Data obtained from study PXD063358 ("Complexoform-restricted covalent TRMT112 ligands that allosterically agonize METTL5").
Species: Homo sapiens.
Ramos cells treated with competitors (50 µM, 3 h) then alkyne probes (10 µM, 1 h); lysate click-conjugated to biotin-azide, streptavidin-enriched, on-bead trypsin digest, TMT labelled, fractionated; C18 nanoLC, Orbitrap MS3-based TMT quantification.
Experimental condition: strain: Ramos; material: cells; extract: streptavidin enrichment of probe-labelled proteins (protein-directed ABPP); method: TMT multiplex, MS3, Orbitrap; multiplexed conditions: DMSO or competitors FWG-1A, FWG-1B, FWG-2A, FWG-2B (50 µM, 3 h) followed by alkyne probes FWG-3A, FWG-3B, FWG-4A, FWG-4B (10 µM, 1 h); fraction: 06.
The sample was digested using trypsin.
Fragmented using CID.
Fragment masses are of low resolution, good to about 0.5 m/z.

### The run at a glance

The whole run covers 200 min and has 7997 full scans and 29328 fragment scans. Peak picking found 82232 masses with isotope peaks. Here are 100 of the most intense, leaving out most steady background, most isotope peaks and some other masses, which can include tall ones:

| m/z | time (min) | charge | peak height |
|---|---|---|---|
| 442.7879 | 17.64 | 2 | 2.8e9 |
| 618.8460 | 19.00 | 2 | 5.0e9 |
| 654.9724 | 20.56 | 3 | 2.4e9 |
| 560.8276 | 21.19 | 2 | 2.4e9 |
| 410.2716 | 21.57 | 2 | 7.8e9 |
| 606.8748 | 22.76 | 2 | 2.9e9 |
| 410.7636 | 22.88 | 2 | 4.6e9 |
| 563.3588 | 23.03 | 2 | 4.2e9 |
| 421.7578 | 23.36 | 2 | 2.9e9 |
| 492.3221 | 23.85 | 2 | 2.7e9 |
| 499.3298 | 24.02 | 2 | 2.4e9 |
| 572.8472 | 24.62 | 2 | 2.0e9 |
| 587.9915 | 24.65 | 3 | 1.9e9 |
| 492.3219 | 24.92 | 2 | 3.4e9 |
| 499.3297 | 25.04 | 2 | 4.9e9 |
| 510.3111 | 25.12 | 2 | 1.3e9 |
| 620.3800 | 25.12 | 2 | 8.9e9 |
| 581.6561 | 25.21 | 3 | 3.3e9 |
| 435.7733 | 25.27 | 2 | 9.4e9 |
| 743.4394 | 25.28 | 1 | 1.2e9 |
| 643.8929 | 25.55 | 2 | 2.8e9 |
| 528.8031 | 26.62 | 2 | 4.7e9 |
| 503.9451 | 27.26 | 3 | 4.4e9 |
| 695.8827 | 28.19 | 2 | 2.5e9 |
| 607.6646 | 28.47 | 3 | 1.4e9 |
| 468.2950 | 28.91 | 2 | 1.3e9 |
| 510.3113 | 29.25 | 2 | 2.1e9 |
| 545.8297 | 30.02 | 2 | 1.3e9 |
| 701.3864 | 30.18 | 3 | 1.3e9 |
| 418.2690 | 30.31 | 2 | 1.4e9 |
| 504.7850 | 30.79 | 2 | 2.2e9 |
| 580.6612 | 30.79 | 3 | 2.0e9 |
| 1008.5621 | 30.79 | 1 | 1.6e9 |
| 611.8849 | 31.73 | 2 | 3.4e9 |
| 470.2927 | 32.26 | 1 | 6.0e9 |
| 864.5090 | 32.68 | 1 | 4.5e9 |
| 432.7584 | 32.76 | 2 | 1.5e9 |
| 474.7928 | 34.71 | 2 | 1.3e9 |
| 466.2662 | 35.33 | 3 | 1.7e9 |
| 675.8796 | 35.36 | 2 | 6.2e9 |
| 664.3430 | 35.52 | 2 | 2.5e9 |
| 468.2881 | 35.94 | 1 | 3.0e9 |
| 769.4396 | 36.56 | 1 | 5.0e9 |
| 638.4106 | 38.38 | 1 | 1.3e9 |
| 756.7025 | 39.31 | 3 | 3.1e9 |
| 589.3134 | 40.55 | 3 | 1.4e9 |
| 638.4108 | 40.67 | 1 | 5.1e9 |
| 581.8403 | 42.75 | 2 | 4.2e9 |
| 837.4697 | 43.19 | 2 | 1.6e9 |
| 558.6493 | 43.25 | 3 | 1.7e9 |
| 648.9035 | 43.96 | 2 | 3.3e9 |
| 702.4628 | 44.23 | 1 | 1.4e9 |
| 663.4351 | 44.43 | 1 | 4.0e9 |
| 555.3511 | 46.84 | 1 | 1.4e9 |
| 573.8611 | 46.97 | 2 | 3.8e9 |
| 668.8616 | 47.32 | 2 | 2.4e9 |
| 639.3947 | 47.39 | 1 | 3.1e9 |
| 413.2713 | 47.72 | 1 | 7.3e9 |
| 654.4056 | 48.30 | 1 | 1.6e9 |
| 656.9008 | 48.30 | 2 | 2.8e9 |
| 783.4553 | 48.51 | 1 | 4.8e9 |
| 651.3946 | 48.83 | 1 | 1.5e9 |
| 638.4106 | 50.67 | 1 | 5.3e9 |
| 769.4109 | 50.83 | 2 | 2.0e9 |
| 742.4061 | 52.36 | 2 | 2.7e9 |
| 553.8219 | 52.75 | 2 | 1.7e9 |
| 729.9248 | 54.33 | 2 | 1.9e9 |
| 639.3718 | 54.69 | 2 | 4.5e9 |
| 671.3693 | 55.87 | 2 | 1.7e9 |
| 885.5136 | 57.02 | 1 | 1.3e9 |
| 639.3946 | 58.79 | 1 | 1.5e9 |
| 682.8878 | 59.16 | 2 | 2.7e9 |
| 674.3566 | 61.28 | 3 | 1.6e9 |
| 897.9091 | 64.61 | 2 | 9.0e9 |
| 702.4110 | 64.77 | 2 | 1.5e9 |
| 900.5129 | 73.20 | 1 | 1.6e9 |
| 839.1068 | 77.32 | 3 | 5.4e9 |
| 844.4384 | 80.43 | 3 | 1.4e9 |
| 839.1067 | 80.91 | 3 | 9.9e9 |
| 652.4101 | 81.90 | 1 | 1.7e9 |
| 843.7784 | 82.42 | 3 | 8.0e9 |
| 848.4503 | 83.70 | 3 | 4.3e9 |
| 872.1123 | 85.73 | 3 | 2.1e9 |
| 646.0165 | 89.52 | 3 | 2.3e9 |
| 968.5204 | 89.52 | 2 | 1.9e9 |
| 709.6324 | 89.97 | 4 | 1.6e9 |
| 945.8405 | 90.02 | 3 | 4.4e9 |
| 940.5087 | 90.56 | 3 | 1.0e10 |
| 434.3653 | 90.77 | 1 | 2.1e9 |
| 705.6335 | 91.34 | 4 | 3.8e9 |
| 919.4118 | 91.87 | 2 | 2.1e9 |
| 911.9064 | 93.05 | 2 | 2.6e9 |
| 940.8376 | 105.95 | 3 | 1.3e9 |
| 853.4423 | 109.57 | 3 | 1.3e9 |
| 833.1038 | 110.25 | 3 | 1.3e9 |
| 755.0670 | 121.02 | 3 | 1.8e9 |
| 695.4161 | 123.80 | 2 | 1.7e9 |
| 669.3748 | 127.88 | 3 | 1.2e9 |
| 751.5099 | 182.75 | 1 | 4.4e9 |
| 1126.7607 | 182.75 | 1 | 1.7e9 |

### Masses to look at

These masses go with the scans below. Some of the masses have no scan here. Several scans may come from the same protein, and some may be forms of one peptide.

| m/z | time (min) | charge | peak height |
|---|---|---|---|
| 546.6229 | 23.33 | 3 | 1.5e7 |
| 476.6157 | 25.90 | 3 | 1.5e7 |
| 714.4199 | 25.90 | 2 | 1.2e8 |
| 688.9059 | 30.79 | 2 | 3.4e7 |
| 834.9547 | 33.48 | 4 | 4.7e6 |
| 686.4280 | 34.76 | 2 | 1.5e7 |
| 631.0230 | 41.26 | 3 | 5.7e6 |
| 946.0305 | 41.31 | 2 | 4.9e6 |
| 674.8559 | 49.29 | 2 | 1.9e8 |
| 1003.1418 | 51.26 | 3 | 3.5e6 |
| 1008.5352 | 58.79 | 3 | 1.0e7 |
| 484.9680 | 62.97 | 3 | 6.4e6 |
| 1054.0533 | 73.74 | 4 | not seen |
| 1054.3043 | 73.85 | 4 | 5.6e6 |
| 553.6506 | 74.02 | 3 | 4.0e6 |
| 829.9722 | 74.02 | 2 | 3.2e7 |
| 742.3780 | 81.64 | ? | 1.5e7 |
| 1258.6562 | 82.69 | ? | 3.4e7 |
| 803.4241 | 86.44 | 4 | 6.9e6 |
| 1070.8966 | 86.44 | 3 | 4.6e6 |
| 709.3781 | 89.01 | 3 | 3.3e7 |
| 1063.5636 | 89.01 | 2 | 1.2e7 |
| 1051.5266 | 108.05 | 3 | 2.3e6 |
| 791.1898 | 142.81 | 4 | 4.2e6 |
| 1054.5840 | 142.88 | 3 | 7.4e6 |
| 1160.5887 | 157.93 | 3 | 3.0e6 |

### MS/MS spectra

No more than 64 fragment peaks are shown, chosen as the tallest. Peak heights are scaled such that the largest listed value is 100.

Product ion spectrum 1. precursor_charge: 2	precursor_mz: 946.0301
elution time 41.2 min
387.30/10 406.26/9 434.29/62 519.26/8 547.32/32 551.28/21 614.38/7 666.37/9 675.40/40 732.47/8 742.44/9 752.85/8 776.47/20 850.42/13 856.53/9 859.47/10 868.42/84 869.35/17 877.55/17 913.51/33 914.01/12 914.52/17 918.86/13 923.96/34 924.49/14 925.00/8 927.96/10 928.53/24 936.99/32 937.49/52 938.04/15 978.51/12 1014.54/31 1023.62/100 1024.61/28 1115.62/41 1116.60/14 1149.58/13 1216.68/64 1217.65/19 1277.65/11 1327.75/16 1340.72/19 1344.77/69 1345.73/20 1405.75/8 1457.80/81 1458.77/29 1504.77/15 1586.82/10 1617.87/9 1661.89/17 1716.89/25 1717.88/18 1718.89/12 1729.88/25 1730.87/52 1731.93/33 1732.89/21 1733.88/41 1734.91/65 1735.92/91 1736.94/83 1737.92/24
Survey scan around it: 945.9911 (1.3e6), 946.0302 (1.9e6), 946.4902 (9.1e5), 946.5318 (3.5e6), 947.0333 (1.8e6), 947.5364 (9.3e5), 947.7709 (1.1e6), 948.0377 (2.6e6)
Peak identities: 387.30 [y3]; 614.38 [y5]; 742.44 [y6]; 856.53 [y7]; 913.51 [y8]; 1014.54 [y9]; 1115.62 [y10]; 1216.68 [y11]; 1344.77 [y12]; 1457.80 [y13]; 434.29 [b1]; 547.32 [b2]; 675.40 [b3]; 776.47 [b4]; 877.55 [b5]; 978.51 [b6]; 1149.58 [b8]; 1277.65 [b9]; 1405.75 [b10]; 1504.77 [b11]; 1617.87 [b12]; 1716.89 [b13]; 1327.75 [y12-NH3]; 859.47 [b5-H2O]; 406.26 [a1]; 519.26 [a2]; 937.49 [parent-H2O 2+]; 1116.60 [y10 isotope]; 1217.65 [y11 isotope]; 1345.73 [y12 isotope]; 1458.77 [y13 isotope]; 1717.88 [b13 isotope]
Putative peptide: (tmtpro)-EIQTTTGNQQVLVR [0.99]
Source protein: Retinol dehydrogenase 11 (RDH11, Q8TC12)

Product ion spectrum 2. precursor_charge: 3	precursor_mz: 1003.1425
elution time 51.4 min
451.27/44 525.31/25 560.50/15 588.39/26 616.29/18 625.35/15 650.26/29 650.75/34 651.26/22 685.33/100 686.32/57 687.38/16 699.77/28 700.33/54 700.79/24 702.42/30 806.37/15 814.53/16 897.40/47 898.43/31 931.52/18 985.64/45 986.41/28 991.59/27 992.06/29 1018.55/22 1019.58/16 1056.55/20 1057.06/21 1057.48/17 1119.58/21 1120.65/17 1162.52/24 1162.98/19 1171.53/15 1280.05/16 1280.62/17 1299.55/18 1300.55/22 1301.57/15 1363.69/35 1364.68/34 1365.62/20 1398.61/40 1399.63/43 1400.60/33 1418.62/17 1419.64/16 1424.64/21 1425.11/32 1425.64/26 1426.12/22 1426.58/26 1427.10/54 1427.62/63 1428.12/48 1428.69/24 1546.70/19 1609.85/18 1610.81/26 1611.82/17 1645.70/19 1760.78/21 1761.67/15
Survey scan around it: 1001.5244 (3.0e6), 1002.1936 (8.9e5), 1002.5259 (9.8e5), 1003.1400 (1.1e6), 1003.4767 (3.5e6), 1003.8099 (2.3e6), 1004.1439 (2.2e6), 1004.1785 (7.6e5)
Peak identities: 451.27 [y1]; 588.39 [y2]; 702.42 [y3]; 931.52 [y5]; 1018.55 [y6]; 1119.58 [y7]; 560.50 [y7 2+]; 1363.69 [y9]; 1609.85 [y11]; 1162.52 [y17 2+]; 525.31 [b2]; 685.33 [b3]; 897.40 [b5]; 1171.53 [b7]; 1299.55 [b8]; 1398.61 [b9]; 699.77 [b9 2+]; 686.32 [b3 isotope]; 898.43 [b5 isotope]; 1019.58 [y6 isotope]; 1120.65 [y7 isotope]; 1364.68 [y9 isotope]; 1399.63 [b9 isotope]
Putative peptide: (tmtpro)-GYC(cam)PDC(cam)NQVFVDETSTQNHK(tmtpro) [0.99]
Source protein: E3 SUMO-protein ligase ZNF451 (ZNF451, Q9Y4E5)

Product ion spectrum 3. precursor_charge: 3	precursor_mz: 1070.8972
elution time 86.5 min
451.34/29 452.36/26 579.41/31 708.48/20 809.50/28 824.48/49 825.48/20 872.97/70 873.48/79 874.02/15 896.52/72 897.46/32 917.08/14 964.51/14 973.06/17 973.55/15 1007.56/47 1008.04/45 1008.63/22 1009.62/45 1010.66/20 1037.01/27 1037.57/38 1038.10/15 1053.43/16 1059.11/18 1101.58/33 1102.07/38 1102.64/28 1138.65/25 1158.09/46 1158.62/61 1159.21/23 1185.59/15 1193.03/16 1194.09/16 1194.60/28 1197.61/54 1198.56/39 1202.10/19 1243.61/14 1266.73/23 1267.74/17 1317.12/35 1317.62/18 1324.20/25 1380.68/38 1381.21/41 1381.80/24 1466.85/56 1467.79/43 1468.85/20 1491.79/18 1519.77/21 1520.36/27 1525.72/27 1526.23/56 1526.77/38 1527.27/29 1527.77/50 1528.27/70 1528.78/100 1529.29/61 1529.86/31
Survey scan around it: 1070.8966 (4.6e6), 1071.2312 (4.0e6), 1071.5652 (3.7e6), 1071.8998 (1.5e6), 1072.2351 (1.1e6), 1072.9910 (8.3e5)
Peak identities: 451.34 [y1]; 579.41 [y2]; 708.48 [y3]; 809.50 [y4]; 896.52 [y5]; 1009.62 [y6]; 1138.65 [y7]; 1266.73 [y8]; 1466.85 [y10]; 1007.56 [y12 2+]; 1194.60 [y15 2+]; 824.48 [b5]; 1197.61 [b8]; 872.97 [b10 2+]; 973.06 [b12 2+]; 1037.01 [b13 2+]; 1101.58 [b14 2+]; 1158.09 [b15 2+]; 1202.10 [b16 2+]; 1317.12 [b18 2+]; 1380.68 [b19 2+ or y19 2+]; 825.48 [b5 isotope]; 897.46 [y5 isotope]; 1010.66 [y6 isotope]; 1198.56 [b8 isotope]; 1267.74 [y8 isotope]; 1467.79 [y10 isotope]
Putative peptide: (tmtpro)-FLGSDEEDK(tmtpro)DSLQELSTEQK(tmtpro) [0.99]
Source protein: Nuclear pore complex protein Nup88 (NUP88, Q99567)

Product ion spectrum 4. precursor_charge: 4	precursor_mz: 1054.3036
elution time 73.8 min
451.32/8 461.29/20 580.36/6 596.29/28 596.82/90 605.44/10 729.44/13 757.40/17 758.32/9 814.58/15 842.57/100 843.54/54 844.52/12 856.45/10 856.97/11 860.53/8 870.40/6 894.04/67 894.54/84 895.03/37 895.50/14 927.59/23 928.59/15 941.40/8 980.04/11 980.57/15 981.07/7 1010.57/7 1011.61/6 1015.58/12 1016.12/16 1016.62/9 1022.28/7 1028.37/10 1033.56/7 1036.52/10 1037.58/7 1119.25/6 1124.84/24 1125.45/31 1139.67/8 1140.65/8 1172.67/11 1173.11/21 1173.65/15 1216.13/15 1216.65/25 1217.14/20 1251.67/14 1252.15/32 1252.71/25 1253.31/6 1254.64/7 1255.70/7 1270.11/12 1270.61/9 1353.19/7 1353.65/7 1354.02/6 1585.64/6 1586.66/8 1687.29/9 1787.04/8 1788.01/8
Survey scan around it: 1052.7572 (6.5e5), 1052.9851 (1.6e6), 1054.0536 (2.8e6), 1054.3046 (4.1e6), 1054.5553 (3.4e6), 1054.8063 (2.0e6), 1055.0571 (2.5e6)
Peak identities: 451.32 [y1]; 580.36 [y2]; 927.59 [y5]; 1787.04 [y10]; 894.04 [y10 2+]; 980.04 [y12 2+]; 1015.58 [y13 2+]; 1173.11 [y16 2+]; 1216.13 [y17 2+]; 1252.15 [y18 2+]; 1124.84 [y26 3+]; 461.29 [b2]; 729.44 [b5]; 842.57 [b6]; 1010.57 [b8]; 1139.67 [b9]; 1254.64 [b10]; 856.45 [b14 2+]; 1028.37 [b18 2+]; 814.58 [a6]; 843.54 [b6 isotope]; 928.59 [y5 isotope]; 1788.01 [y10 isotope]
Putative peptide: (tmtpro)-GVPNGIPAEDSEQLASGQEAGDPGC(cam)LK(tmtpro)PLHEK(tmtpro) as its M+1 isotope [0.85] / other [0.15]
Source protein: Integrin alpha-L (ITGAL, P20701)

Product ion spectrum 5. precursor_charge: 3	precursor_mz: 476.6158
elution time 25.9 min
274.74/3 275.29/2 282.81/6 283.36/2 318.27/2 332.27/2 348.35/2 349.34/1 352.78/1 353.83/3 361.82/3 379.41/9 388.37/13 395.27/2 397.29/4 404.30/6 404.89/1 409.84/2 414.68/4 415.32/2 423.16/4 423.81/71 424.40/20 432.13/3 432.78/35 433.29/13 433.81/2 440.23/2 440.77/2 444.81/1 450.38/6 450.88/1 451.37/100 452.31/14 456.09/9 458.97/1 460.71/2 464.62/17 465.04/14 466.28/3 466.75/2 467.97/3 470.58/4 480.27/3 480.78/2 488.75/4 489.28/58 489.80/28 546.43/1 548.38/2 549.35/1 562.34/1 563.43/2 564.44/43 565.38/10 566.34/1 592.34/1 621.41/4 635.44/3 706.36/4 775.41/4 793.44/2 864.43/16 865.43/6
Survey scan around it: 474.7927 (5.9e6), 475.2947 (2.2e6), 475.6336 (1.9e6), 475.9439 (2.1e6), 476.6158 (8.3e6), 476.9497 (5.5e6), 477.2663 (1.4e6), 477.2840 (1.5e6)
Peak identities: 451.37 [y1]; 564.44 [y2]; 635.44 [y3]; 361.82 [y4 2+]; 706.36 [b5]; 864.43 [b7]; 432.78 [b7 2+]; 489.28 [b8 2+]; 775.41 [b6-H2O]; 388.37 [b6-H2O 2+]; 423.81 [b7-H2O 2+]; 452.31 [y1 isotope]; 565.38 [y2 isotope]; 865.43 [b7 isotope]
Putative peptide: (tmtpro)-EGAGSSALK(tmtpro) [0.98]
Source protein: Spermatid perinuclear RNA-binding protein (STRBP, Q96SI9)

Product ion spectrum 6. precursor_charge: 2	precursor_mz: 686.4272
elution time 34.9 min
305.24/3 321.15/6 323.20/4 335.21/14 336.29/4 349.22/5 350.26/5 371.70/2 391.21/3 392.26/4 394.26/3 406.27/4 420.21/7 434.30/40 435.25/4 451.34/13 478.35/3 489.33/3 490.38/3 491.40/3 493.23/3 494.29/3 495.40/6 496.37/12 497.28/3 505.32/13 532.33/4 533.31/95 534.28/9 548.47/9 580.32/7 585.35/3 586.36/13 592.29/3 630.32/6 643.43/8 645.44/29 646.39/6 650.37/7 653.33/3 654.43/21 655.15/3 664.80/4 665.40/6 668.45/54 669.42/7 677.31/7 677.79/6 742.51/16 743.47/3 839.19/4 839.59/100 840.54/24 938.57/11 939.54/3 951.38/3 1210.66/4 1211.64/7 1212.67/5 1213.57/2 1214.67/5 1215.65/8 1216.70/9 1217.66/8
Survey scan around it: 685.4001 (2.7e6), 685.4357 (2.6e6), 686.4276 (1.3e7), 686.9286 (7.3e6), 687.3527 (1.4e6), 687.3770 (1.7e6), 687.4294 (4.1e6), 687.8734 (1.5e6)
Peak identities: 451.34 [y1]; 548.47 [y2]; 645.44 [y3]; 742.51 [y4]; 839.59 [y5]; 938.57 [y6]; 434.30 [b1]; 533.31 [b2]; 630.32 [b3]; 406.27 [a1]; 505.32 [a2]; 435.25 [b1 isotope]; 534.28 [b2 isotope]; 646.39 [y3 isotope]; 743.47 [y4 isotope]; 840.54 [y5 isotope]; 939.54 [y6 isotope]
Putative peptide: (tmtpro)-EVPPPPK(tmtpro) [0.99]
Source protein: Protein SON (SON, P18583) (or a close relative)

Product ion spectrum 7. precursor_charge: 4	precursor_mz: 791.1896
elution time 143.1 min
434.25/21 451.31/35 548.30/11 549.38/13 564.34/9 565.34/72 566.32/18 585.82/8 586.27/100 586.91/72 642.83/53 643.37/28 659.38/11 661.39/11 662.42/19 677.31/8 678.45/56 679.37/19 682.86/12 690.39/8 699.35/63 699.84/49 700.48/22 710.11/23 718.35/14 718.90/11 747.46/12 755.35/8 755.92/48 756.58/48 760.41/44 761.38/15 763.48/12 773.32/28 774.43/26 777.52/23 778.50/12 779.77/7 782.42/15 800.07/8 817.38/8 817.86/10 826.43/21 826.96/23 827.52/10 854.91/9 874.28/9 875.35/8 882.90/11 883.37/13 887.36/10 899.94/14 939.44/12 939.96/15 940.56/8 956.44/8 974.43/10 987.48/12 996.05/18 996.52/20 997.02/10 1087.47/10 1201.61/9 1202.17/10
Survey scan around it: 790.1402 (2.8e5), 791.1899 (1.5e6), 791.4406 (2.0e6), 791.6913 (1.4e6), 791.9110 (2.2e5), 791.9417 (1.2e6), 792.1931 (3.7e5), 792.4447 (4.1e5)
Peak identities: 451.31 [y1]; 565.34 [y2]; 678.45 [y3]; 777.52 [y4]; 682.86 [y9 2+]; 826.43 [y12 2+]; 882.90 [y13 2+]; 939.44 [y14 2+]; 996.52 [y15 2+]; 1202.17 [y19 2+]; 434.25 [b1]; 659.38 [b3]; 760.41 [b4]; 586.27 [b8 2+]; 642.83 [b9 2+]; 699.35 [b10 2+]; 755.92 [b11 2+]; 899.94 [b14 2+]; 548.30 [y2-NH3]; 661.39 [y3-NH3]; 566.32 [y2 isotope]; 679.37 [y3 isotope]; 761.38 [b4 isotope]; 778.50 [y4 isotope]
Putative peptide: (tmtpro)-EPQTPTNVIILSEAEEESLVLNK(tmtpro) [0.99]
Source protein: Nuclear pore complex protein Nup88 (NUP88, Q99567)

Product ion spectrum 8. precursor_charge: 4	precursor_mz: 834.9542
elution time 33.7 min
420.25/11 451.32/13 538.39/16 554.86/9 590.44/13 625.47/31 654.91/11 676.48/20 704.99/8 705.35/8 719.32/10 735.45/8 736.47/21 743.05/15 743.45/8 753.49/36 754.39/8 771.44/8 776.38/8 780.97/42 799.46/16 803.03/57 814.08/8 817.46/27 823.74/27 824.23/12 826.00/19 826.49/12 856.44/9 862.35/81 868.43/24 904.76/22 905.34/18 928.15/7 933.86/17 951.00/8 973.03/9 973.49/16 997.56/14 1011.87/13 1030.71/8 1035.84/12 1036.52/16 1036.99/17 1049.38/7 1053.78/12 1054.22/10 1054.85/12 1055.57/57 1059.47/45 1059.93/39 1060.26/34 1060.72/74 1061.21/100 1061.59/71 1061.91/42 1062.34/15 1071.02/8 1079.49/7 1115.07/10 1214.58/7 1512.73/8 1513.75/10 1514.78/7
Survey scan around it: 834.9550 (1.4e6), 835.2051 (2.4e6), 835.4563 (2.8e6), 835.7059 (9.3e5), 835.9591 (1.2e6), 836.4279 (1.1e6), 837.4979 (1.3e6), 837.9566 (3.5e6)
Peak identities: 451.32 [y1]; 538.39 [y2]; 625.47 [y3]; 753.49 [y4]; 868.43 [y5]; 997.56 [y6]; 951.00 [y11 2+]; 1079.49 [y13 2+]; 1115.07 [y14 2+]; 973.49 [y17 3+]; 420.25 [b1]; 554.86 [b4 2+]; 654.91 [b6 2+]; 776.38 [b8 2+]; 705.35 [b10 3+]; 743.45 [b11 3+]; 780.97 [b12 3+]; 862.35 [b14 3+]; 735.45 [y4-H2O]; 736.47 [y4-NH3]; 754.39 [y4 isotope]
Putative peptide: (tmtpro)-DK(tmtpro)QQAEENEK(tmtpro)NLEDQSSK(tmtpro) [0.99]
Source protein: Raftlin (RFTN1, Q14699)

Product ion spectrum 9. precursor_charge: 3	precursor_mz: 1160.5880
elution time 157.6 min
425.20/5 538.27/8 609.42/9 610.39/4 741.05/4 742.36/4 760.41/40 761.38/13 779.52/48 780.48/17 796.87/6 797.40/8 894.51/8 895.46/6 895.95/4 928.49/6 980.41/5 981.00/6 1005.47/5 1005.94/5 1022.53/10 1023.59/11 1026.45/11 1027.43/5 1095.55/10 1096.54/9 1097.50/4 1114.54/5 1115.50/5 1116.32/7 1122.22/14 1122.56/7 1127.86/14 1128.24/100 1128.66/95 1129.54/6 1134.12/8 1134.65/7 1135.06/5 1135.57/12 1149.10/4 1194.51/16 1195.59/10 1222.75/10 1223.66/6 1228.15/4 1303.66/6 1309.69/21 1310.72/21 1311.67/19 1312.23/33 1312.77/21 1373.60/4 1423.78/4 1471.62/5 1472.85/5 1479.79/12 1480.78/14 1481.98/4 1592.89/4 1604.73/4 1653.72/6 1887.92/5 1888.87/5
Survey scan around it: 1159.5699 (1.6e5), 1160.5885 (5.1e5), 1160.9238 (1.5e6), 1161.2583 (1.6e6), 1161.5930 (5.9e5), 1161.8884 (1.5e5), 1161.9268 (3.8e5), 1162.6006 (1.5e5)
Peak identities: none made
Putative peptide: no reliable match

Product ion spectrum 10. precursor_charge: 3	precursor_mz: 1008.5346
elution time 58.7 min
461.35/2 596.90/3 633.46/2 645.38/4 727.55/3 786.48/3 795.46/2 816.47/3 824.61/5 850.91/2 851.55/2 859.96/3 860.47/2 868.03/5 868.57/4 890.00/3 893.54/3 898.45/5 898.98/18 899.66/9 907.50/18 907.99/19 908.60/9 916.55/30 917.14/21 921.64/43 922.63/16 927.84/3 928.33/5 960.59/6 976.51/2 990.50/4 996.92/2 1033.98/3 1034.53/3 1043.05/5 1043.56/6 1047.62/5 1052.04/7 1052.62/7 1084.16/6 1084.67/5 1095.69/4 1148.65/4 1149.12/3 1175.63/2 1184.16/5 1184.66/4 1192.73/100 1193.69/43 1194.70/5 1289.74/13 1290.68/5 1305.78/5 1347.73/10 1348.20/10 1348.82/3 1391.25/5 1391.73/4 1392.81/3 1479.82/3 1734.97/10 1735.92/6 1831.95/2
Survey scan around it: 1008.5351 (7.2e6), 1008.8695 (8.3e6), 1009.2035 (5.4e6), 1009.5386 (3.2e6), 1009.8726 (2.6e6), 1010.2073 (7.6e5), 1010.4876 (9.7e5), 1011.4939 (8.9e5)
Peak identities: 727.55 [y6]; 824.61 [y7]; 921.64 [y8]; 461.35 [y8 2+]; 1095.69 [y10]; 1192.73 [y11]; 596.90 [y11 2+]; 1305.78 [y12]; 1479.82 [y14]; 1734.97 [y17]; 868.03 [y17 2+]; 1084.16 [y18 2+]; 1148.65 [y19 2+]; 1184.16 [y20 2+]; 1347.73 [y23 2+]; 898.98 [y23 3+]; 1391.25 [y24 2+]; 1289.74 [b9]; 645.38 [b9 2+]; 816.47 [b13 2+]; 859.96 [b14 2+]; 1831.95 [b15]; 916.55 [b15 2+]; 1052.04 [b18 2+]; 907.50 [b15-H2O 2+]; 922.63 [y8 isotope]; 1193.69 [y11 isotope]; 1290.68 [b9 isotope]; 1735.92 [y17 isotope]
Putative peptide: NQSPTEAEK(tmtpro)PASSSLPSSPPPQLLTR [0.99]
Source protein: Nuclear pore complex protein Nup88 (NUP88, Q99567)

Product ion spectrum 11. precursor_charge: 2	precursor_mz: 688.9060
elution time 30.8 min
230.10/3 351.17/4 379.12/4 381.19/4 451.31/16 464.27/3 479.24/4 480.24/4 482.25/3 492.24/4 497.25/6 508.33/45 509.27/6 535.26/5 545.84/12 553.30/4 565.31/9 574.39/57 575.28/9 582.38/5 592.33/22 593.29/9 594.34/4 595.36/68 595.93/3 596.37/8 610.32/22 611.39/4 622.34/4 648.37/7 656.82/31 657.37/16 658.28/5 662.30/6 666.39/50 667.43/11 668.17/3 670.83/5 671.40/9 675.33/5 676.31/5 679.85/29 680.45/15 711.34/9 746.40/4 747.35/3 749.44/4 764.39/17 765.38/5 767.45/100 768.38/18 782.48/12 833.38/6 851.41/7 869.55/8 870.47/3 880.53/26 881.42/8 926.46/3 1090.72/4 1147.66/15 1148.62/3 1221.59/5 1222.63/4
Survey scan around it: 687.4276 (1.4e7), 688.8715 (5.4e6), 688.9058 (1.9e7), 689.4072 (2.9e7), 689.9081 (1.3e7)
Peak identities: 451.31 [y1]; 508.33 [y2]; 595.36 [y3]; 666.39 [y4]; 767.45 [y5]; 880.53 [y6]; 1090.72 [y8]; 545.84 [y8 2+]; 1147.66 [y9]; 574.39 [y9 2+]; 230.10 [b2]; 497.25 [b5]; 610.32 [b6]; 711.34 [b7]; 782.48 [b8]; 869.55 [b9]; 926.46 [b10]; 648.37 [y4-H2O]; 749.44 [y5-H2O]; 565.31 [y9-H2O 2+]; 479.24 [b5-H2O]; 592.33 [b6-H2O]; 764.39 [b8-H2O]; 851.41 [b9-H2O]; 582.38 [a6]; 679.85 [parent-H2O 2+]; 509.27 [y2 isotope]; 611.39 [b6 isotope]; 667.43 [y4 isotope]; 768.38 [y5 isotope]; 870.47 [b9 isotope]; 881.42 [y6 isotope]; 1148.62 [y9 isotope]
Putative peptide: TQGPILTASGK(tmtpro) [0.99]
Source protein: Spermatid perinuclear RNA-binding protein (STRBP, Q96SI9)

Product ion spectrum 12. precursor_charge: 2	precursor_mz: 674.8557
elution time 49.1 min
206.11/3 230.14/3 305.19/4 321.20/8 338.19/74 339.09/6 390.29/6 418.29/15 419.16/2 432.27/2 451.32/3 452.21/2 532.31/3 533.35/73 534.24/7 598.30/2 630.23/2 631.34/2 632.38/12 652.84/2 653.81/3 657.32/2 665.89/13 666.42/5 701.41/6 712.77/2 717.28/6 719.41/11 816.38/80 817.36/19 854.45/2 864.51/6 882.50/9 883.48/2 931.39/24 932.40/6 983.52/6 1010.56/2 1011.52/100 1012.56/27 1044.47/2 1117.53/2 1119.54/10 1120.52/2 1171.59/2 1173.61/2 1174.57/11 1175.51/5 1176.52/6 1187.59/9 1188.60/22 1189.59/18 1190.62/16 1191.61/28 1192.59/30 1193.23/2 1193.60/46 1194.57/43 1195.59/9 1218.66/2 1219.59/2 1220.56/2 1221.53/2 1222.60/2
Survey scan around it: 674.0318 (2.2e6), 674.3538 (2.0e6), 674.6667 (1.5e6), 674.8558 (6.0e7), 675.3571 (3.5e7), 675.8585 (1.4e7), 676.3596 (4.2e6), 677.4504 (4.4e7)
Peak identities: 338.19 [y2]; 717.28 [y5]; 816.38 [y6]; 931.39 [y7]; 418.29 [b1]; 533.35 [b2]; 632.38 [b3]; 719.41 [b4]; 882.50 [b5]; 1011.52 [b6]; 1174.57 [b7]; 321.20 [y2-NH3]; 701.41 [b4-H2O]; 864.51 [b5-H2O]; 390.29 [a1]; 983.52 [a6]; 665.89 [parent-H2O 2+]; 419.16 [b1 isotope]; 534.24 [b2 isotope]; 817.36 [y6 isotope]; 883.48 [b5 isotope]; 932.40 [y7 isotope]; 1012.56 [b6 isotope]; 1175.51 [b7 isotope]
Putative peptide: (tmtpro)-IDVSYEYR [0.99]
Source protein: Raftlin (RFTN1, Q14699)

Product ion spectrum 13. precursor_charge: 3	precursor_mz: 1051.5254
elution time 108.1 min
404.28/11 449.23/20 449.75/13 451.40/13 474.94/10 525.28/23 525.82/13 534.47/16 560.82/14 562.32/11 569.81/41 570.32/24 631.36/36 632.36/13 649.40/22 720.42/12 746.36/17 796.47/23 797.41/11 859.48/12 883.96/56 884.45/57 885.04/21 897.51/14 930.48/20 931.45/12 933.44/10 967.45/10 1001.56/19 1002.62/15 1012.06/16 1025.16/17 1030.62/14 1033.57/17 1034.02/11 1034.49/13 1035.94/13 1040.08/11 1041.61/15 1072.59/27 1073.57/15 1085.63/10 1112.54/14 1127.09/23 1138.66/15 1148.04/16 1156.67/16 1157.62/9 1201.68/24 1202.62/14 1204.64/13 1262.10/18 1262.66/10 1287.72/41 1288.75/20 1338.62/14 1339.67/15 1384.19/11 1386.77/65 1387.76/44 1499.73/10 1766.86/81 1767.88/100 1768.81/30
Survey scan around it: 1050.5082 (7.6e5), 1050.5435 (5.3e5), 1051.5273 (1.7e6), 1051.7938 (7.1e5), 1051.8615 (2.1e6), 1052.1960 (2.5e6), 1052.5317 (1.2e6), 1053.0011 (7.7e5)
Peak identities: 631.36 [y5]; 746.36 [y6]; 859.48 [y7]; 930.48 [y8]; 1001.56 [y9]; 1072.59 [y10]; 1201.68 [y11]; 1338.62 [y12]; 720.42 [y13 2+]; 1766.86 [y16]; 883.96 [y16 2+]; 933.44 [y17 2+]; 404.28 [b1]; 562.32 [b3]; 649.40 [b4]; 796.47 [b5]; 897.51 [b6]; 1085.63 [b8]; 1156.67 [b9]; 1287.72 [b10]; 1386.77 [b11]; 1112.54 [b19 2+]; 1148.04 [b20 2+]; 1262.10 [b22 2+]; 1138.66 [b9-H2O or b20-H2O 2+]; 632.36 [y5 isotope]; 797.41 [b5 isotope]; 931.45 [y8 isotope]; 1002.62 [y9 isotope]; 1073.57 [y10 isotope]; 1157.62 [b9 isotope]; 1202.62 [y11 isotope]; 1288.75 [b10 isotope]; 1339.67 [y12 isotope]; 1387.76 [b11 isotope]; 1767.88 [y16 isotope]
Putative peptide: (tmtpro)-VSASFTSTAMVPETTHEAAAIDEDVLR [0.99]
Source protein: RING-type E3 ubiquitin-protein ligase PPIL2 (PPIL2, Q13356)

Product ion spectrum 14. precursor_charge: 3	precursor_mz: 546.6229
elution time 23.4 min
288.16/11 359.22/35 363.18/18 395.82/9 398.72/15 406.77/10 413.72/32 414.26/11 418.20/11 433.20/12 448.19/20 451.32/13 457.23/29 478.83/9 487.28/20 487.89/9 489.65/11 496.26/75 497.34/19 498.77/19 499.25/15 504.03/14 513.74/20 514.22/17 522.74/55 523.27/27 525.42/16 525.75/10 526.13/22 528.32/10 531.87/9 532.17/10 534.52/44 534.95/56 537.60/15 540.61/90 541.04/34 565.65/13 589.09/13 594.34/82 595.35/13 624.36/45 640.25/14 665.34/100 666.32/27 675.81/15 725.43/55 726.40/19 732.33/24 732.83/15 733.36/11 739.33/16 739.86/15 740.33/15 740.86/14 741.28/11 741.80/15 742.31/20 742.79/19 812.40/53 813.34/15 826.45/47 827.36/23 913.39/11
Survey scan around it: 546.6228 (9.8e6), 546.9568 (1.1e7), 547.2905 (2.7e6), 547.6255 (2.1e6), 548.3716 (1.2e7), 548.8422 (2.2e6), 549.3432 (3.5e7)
Peak identities: 288.16 [y2]; 359.22 [y3]; 496.26 [y4]; 624.36 [y5]; 725.43 [y6]; 363.18 [y6 2+]; 826.45 [y7]; 413.72 [y7 2+]; 487.28 [y8 2+]; 522.74 [y9 2+]; 594.34 [b3]; 665.34 [b4]; 812.40 [b5]; 913.39 [b6]; 457.23 [b6 2+]; 640.25 [b9 2+]; 675.81 [b10 2+]; 732.33 [b11 2+]; 451.32 [a2]; 540.61 [parent-H2O 3+]; 497.34 [y4 isotope]; 595.35 [b3 isotope]; 666.32 [b4 isotope]; 726.40 [y6 isotope]; 813.34 [b5 isotope]; 827.36 [y7 isotope]
Putative peptide: (tmtpro)-SSDAFTTQHALR [0.99]
Source protein: Chromosome-associated kinesin KIF4A (KIF4A, O95239)

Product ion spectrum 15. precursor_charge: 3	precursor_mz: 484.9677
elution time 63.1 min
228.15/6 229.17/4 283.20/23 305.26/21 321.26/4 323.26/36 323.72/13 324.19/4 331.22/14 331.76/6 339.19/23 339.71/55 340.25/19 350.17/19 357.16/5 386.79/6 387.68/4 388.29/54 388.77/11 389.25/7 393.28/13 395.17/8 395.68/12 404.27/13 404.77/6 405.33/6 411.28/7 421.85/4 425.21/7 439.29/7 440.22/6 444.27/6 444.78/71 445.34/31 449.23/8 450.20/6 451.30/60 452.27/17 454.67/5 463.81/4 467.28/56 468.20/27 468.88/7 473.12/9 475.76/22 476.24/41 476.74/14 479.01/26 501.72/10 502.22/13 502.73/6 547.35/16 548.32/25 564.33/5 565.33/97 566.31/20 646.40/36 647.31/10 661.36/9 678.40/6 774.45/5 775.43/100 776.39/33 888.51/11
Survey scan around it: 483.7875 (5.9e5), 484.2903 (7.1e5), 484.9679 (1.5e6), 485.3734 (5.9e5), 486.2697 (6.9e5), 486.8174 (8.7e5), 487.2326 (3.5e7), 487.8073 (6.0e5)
Peak identities: 451.30 [y1]; 565.33 [y2]; 283.20 [y2 2+]; 678.40 [y3]; 339.71 [y3 2+]; 404.27 [y4 2+]; 547.35 [b2]; 646.40 [b3]; 775.43 [b4]; 388.29 [b4 2+]; 888.51 [b5]; 444.78 [b5 2+]; 548.32 [y2-NH3]; 661.36 [y3-NH3]; 479.01 [parent-H2O 3+]; 452.27 [y1 isotope]; 566.31 [y2 isotope]; 647.31 [b3 isotope]; 776.39 [b4 isotope]
Putative peptide: (tmtpro)-ELVELNK(tmtpro) [0.80] / other [0.20]
Source protein: Chromosome-associated kinesin KIF4A (KIF4A, O95239), if the peptide is right

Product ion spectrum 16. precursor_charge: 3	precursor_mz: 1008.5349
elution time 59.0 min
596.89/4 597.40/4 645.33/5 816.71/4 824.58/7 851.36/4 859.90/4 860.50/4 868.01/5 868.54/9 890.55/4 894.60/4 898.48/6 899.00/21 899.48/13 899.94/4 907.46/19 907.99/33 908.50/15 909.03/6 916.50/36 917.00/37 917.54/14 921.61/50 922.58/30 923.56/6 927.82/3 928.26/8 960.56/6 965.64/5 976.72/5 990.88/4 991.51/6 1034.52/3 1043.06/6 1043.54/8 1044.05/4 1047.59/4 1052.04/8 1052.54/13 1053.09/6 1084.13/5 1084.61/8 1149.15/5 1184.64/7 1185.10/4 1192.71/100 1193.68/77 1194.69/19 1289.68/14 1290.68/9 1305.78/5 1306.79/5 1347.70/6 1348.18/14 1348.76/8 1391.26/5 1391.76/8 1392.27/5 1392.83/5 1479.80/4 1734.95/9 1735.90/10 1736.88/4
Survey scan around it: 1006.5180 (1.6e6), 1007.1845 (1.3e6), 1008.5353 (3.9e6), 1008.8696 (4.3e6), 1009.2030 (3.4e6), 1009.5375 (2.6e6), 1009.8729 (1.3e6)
The same precursor as scan 10 and at about the same time. The peaks in common include scan 10's y12, y14, y17, y17 2+, y18 2+, y23 2+, y23 3+ and y24 2+.
Peak identities: 824.58 [y7]; 921.61 [y8]; 1192.71 [y11]; 596.89 [y11 2+]; 1305.78 [y12]; 1479.80 [y14]; 1734.95 [y17]; 868.01 [y17 2+]; 1084.13 [y18 2+]; 1348.18 [y23 2+]; 899.00 [y23 3+]; 1391.26 [y24 2+]; 928.26 [y24 3+]; 1289.68 [b9]; 645.33 [b9 2+]; 816.71 [b13 2+]; 916.50 [b15 2+]; 1052.04 [b18 2+]; 991.51 [y9-NH3]; 907.46 [b15-H2O 2+]; 922.58 [y8 isotope]; 1193.68 [y11 isotope]; 1290.68 [b9 isotope]; 1306.79 [y12 isotope]; 1735.90 [y17 isotope]
Putative peptide: NQSPTEAEK(tmtpro)PASSSLPSSPPPQLLTR [0.90]
Source protein: Nuclear pore complex protein Nup88 (NUP88, Q99567)

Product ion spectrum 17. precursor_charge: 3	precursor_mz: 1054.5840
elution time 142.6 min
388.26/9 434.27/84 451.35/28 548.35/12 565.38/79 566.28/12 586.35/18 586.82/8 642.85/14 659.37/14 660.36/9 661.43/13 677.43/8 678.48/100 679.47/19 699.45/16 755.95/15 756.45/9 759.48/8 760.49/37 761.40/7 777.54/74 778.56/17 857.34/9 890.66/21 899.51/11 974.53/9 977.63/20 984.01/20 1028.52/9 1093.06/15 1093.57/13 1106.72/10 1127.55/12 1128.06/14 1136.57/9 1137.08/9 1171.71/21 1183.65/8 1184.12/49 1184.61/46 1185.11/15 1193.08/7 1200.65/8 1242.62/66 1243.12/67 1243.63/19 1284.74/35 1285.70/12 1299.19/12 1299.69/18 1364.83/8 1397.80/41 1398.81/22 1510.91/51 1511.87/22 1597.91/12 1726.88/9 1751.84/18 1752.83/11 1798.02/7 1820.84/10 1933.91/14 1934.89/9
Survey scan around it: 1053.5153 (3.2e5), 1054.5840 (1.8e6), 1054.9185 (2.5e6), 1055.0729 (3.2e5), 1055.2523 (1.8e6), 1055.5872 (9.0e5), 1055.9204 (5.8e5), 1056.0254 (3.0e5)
The same neutral mass as scan 7, at another charge and at about the same time. Recurring here: scan 7's b9 2+, b10 2+, b11 2+, b14 2+, y1, y2, y3 and y4.
Peak identities: 451.35 [y1]; 565.38 [y2]; 678.48 [y3]; 777.54 [y4]; 890.66 [y5]; 977.63 [y6]; 1106.72 [y7]; 434.27 [b1]; 659.37 [b3]; 760.49 [b4]; 1171.71 [b8]; 586.35 [b8 2+]; 1284.74 [b9]; 642.85 [b9 2+]; 1397.80 [b10]; 699.45 [b10 2+]; 1510.91 [b11]; 755.95 [b11 2+]; 1597.91 [b12]; 1726.88 [b13]; 1798.02 [b14]; 899.51 [b14 2+]; 1028.52 [b16 2+]; 1093.06 [b17 2+]; 1137.08 [b18 2+]; 1243.12 [b20 2+]; 1299.69 [b21 2+]; 548.35 [y2-NH3]; 661.43 [y3-NH3]; 759.48 [y4-H2O]; 1127.55 [b18-H2O 2+]; 1184.12 [b19-H2O 2+]; 566.28 [y2 isotope]; 679.47 [y3 isotope]; 761.40 [b4 isotope]; 778.56 [y4 isotope]; 1285.70 [b9 isotope]; 1398.81 [b10 isotope]; 1511.87 [b11 isotope]
Putative peptide: (tmtpro)-EPQTPTNVIILSEAEEESLVLNK(tmtpro) [0.99]
Source protein: Nuclear pore complex protein Nup88 (NUP88, Q99567)

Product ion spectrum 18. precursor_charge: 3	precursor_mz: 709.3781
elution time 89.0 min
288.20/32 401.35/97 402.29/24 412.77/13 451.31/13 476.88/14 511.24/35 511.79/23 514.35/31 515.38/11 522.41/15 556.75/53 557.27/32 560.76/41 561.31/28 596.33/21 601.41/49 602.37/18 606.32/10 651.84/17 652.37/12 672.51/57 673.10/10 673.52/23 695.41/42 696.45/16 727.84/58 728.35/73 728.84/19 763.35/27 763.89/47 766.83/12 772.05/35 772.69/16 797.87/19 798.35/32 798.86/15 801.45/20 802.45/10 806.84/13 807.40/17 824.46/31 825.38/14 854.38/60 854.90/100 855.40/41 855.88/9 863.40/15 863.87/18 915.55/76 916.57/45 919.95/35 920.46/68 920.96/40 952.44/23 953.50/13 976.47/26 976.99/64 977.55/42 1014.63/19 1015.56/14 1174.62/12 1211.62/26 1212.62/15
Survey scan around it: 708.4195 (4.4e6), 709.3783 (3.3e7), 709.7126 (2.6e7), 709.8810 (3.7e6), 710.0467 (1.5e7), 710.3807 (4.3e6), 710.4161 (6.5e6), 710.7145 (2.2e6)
Peak identities: 288.20 [y2]; 401.35 [y3]; 514.35 [y4]; 601.41 [y5]; 672.51 [y6]; 801.45 [y7]; 915.55 [y8]; 1014.63 [y9]; 1174.62 [y10]; 651.84 [y11 2+]; 596.33 [b2]; 695.41 [b3]; 824.46 [b4]; 952.44 [b5]; 476.88 [b5 2+]; 1211.62 [b7]; 606.32 [b7 2+]; 728.35 [b9 2+]; 763.35 [b10 2+]; 806.84 [b11 2+]; 863.40 [b12 2+]; 920.46 [b13 2+]; 976.99 [b14 2+]; 797.87 [b11-H2O 2+]; 402.29 [y3 isotope]; 515.38 [y4 isotope]; 602.37 [y5 isotope]; 696.45 [b3 isotope]; 802.45 [y7 isotope]; 825.38 [b4 isotope]; 916.57 [y8 isotope]; 953.50 [b5 isotope]; 1015.56 [y9 isotope]; 1212.62 [b7 isotope]
Putative peptide: (tmtpro)-YQVEQC(cam)VNEASIIIR [0.99]
Source protein: Spermatid perinuclear RNA-binding protein (STRBP, Q96SI9)

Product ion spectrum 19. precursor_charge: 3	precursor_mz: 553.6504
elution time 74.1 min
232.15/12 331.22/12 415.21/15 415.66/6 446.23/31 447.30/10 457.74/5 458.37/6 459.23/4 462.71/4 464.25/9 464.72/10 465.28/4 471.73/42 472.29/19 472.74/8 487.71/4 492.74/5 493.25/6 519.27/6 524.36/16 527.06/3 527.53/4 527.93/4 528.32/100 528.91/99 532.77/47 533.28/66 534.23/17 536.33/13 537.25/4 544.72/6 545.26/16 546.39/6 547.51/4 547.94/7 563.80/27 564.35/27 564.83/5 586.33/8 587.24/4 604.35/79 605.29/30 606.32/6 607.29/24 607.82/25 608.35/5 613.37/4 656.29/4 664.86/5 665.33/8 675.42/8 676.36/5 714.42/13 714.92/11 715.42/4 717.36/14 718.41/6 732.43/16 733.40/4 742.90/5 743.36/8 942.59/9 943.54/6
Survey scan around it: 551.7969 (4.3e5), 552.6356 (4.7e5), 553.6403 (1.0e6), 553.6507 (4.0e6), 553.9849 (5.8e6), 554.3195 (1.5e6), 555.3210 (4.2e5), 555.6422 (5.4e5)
Peak identities: 232.15 [y2]; 331.22 [y3]; 446.23 [y4]; 533.28 [y5]; 604.35 [y6]; 717.36 [y7]; 464.72 [y9 2+]; 492.74 [y10 2+]; 675.42 [b4]; 732.43 [b5]; 942.59 [b7]; 471.73 [b7 2+]; 563.80 [b9 2+]; 607.82 [b10 2+]; 665.33 [b11 2+]; 742.90 [b13 2+]; 586.33 [y6-H2O]; 528.32 [b8 2+ or b3-H2O]; 714.42 [b5-H2O or b12 2+]; 447.30 [y4 isotope]; 534.23 [y5 isotope]; 605.29 [y6 isotope]; 676.36 [b4 isotope]; 718.41 [y7 isotope]; 733.40 [b5 isotope]; 943.54 [b7 isotope]
Putative peptide: (tmtpro)-AGIEGPLLASDVGR [0.99]
Source protein: Protein SON (SON, P18583)

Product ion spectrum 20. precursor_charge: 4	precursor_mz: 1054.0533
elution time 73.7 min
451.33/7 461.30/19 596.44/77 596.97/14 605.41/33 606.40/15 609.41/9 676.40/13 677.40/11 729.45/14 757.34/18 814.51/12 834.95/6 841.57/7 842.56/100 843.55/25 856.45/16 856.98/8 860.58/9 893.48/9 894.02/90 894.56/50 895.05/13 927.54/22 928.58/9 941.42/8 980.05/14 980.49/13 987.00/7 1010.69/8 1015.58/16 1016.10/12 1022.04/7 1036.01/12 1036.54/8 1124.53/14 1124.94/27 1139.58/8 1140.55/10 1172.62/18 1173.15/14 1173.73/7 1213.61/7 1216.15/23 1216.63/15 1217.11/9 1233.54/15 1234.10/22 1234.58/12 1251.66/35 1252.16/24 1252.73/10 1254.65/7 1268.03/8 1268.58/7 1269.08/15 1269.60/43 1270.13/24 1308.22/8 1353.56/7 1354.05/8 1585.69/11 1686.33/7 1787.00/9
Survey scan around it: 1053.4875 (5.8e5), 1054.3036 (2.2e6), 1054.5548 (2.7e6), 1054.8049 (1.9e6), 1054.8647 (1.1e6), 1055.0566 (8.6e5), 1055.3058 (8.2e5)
Peak identities: 451.33 [y1]; 927.54 [y5]; 1787.00 [y10]; 894.02 [y10 2+]; 980.05 [y12 2+]; 1015.58 [y13 2+]; 1172.62 [y16 2+]; 1216.15 [y17 2+]; 1251.66 [y18 2+]; 834.95 [y18 3+]; 1308.22 [y19 2+]; 1686.33 [y26 2+]; 1124.94 [y26 3+]; 461.30 [b2]; 729.45 [b5]; 842.56 [b6]; 1010.69 [b8]; 1139.58 [b9]; 1254.65 [b10]; 856.45 [b14 2+]; 814.51 [a6]; 843.55 [b6 isotope]; 928.58 [y5 isotope]
Putative peptide: (tmtpro)-GVPNGIPAEDSEQLASGQEAGDPGC(cam)LK(tmtpro)PLHEK(tmtpro) [0.90]
Source protein: Integrin alpha-L (ITGAL, P20701)

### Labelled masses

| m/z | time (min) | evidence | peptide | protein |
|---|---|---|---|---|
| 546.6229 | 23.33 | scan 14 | (tmtpro)-SSDAFTTQHALR | KIF4A |
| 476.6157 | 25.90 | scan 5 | (tmtpro)-EGAGSSALK(tmtpro) | STRBP |
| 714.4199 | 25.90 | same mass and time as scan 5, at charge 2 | (tmtpro)-EGAGSSALK(tmtpro) | STRBP |
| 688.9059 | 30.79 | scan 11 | TQGPILTASGK(tmtpro) | STRBP |
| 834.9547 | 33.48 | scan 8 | (tmtpro)-DK(tmtpro)QQAEENEK(tmtpro)NLEDQSSK(tmtpro) | RFTN1 |
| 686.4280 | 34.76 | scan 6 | (tmtpro)-EVPPPPK(tmtpro) | SON (or a close relative) |
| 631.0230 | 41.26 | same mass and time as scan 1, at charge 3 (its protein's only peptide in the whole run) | (tmtpro)-EIQTTTGNQQVLVR | RDH11 (rests on one peptide) |
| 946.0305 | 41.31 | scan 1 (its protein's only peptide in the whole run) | (tmtpro)-EIQTTTGNQQVLVR | RDH11 (rests on one peptide) |
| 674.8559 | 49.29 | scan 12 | (tmtpro)-IDVSYEYR | RFTN1 |
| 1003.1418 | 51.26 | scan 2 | (tmtpro)-GYC(cam)PDC(cam)NQVFVDETSTQNHK(tmtpro) | ZNF451 |
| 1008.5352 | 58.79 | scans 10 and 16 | NQSPTEAEK(tmtpro)PASSSLPSSPPPQLLTR | NUP88 |
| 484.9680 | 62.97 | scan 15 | (tmtpro)-ELVELNK(tmtpro) (uncertain) | KIF4A, if the peptide is right |
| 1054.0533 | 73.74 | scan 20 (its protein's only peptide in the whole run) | (tmtpro)-GVPNGIPAEDSEQLASGQEAGDPGC(cam)LK(tmtpro)PLHEK(tmtpro) | ITGAL (rests on one peptide) |
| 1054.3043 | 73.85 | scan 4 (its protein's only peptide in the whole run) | (tmtpro)-GVPNGIPAEDSEQLASGQEAGDPGC(cam)LK(tmtpro)PLHEK(tmtpro) as its M+1 isotope | ITGAL (rests on one peptide) |
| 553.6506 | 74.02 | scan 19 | (tmtpro)-AGIEGPLLASDVGR | SON |
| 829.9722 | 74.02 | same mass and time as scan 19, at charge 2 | (tmtpro)-AGIEGPLLASDVGR | SON |
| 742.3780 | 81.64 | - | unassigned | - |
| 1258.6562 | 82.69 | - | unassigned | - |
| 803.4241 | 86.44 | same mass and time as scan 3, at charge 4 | (tmtpro)-FLGSDEEDK(tmtpro)DSLQELSTEQK(tmtpro) | NUP88 |
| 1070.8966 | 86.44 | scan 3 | (tmtpro)-FLGSDEEDK(tmtpro)DSLQELSTEQK(tmtpro) | NUP88 |
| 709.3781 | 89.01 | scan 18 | (tmtpro)-YQVEQC(cam)VNEASIIIR | STRBP |
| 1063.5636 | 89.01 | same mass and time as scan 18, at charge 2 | (tmtpro)-YQVEQC(cam)VNEASIIIR | STRBP |
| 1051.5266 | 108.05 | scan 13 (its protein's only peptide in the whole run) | (tmtpro)-VSASFTSTAMVPETTHEAAAIDEDVLR | PPIL2 (rests on one peptide) |
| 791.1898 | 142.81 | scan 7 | (tmtpro)-EPQTPTNVIILSEAEEESLVLNK(tmtpro) | NUP88 |
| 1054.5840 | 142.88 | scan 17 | (tmtpro)-EPQTPTNVIILSEAEEESLVLNK(tmtpro) | NUP88 |
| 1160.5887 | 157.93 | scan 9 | unassigned | - |

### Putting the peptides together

- Scans 3, 7, 10, 16 and 17: 3 peptides of Nuclear pore complex protein Nup88 (NUP88, Q99567). These scans cover residues 33-58, 204-226 and 427-446 of its 741 residues.
- Scans 5, 11 and 18: 3 peptides of Spermatid perinuclear RNA-binding protein (STRBP, Q96SI9). These scans cover residues 137-151, 348-356 and 502-512 of its 672 residues.
- Scans 6 and 19: 2 peptides of Protein SON (SON, P18583). These scans cover residues 1707-1713 and 1750-1763 of its 2426 residues. 1 of the peptides could also come from a close relative.
- Scans 8 and 12: 2 peptides of Raftlin (RFTN1, Q14699). These scans cover residues 32-39 and 470-487 of its 578 residues.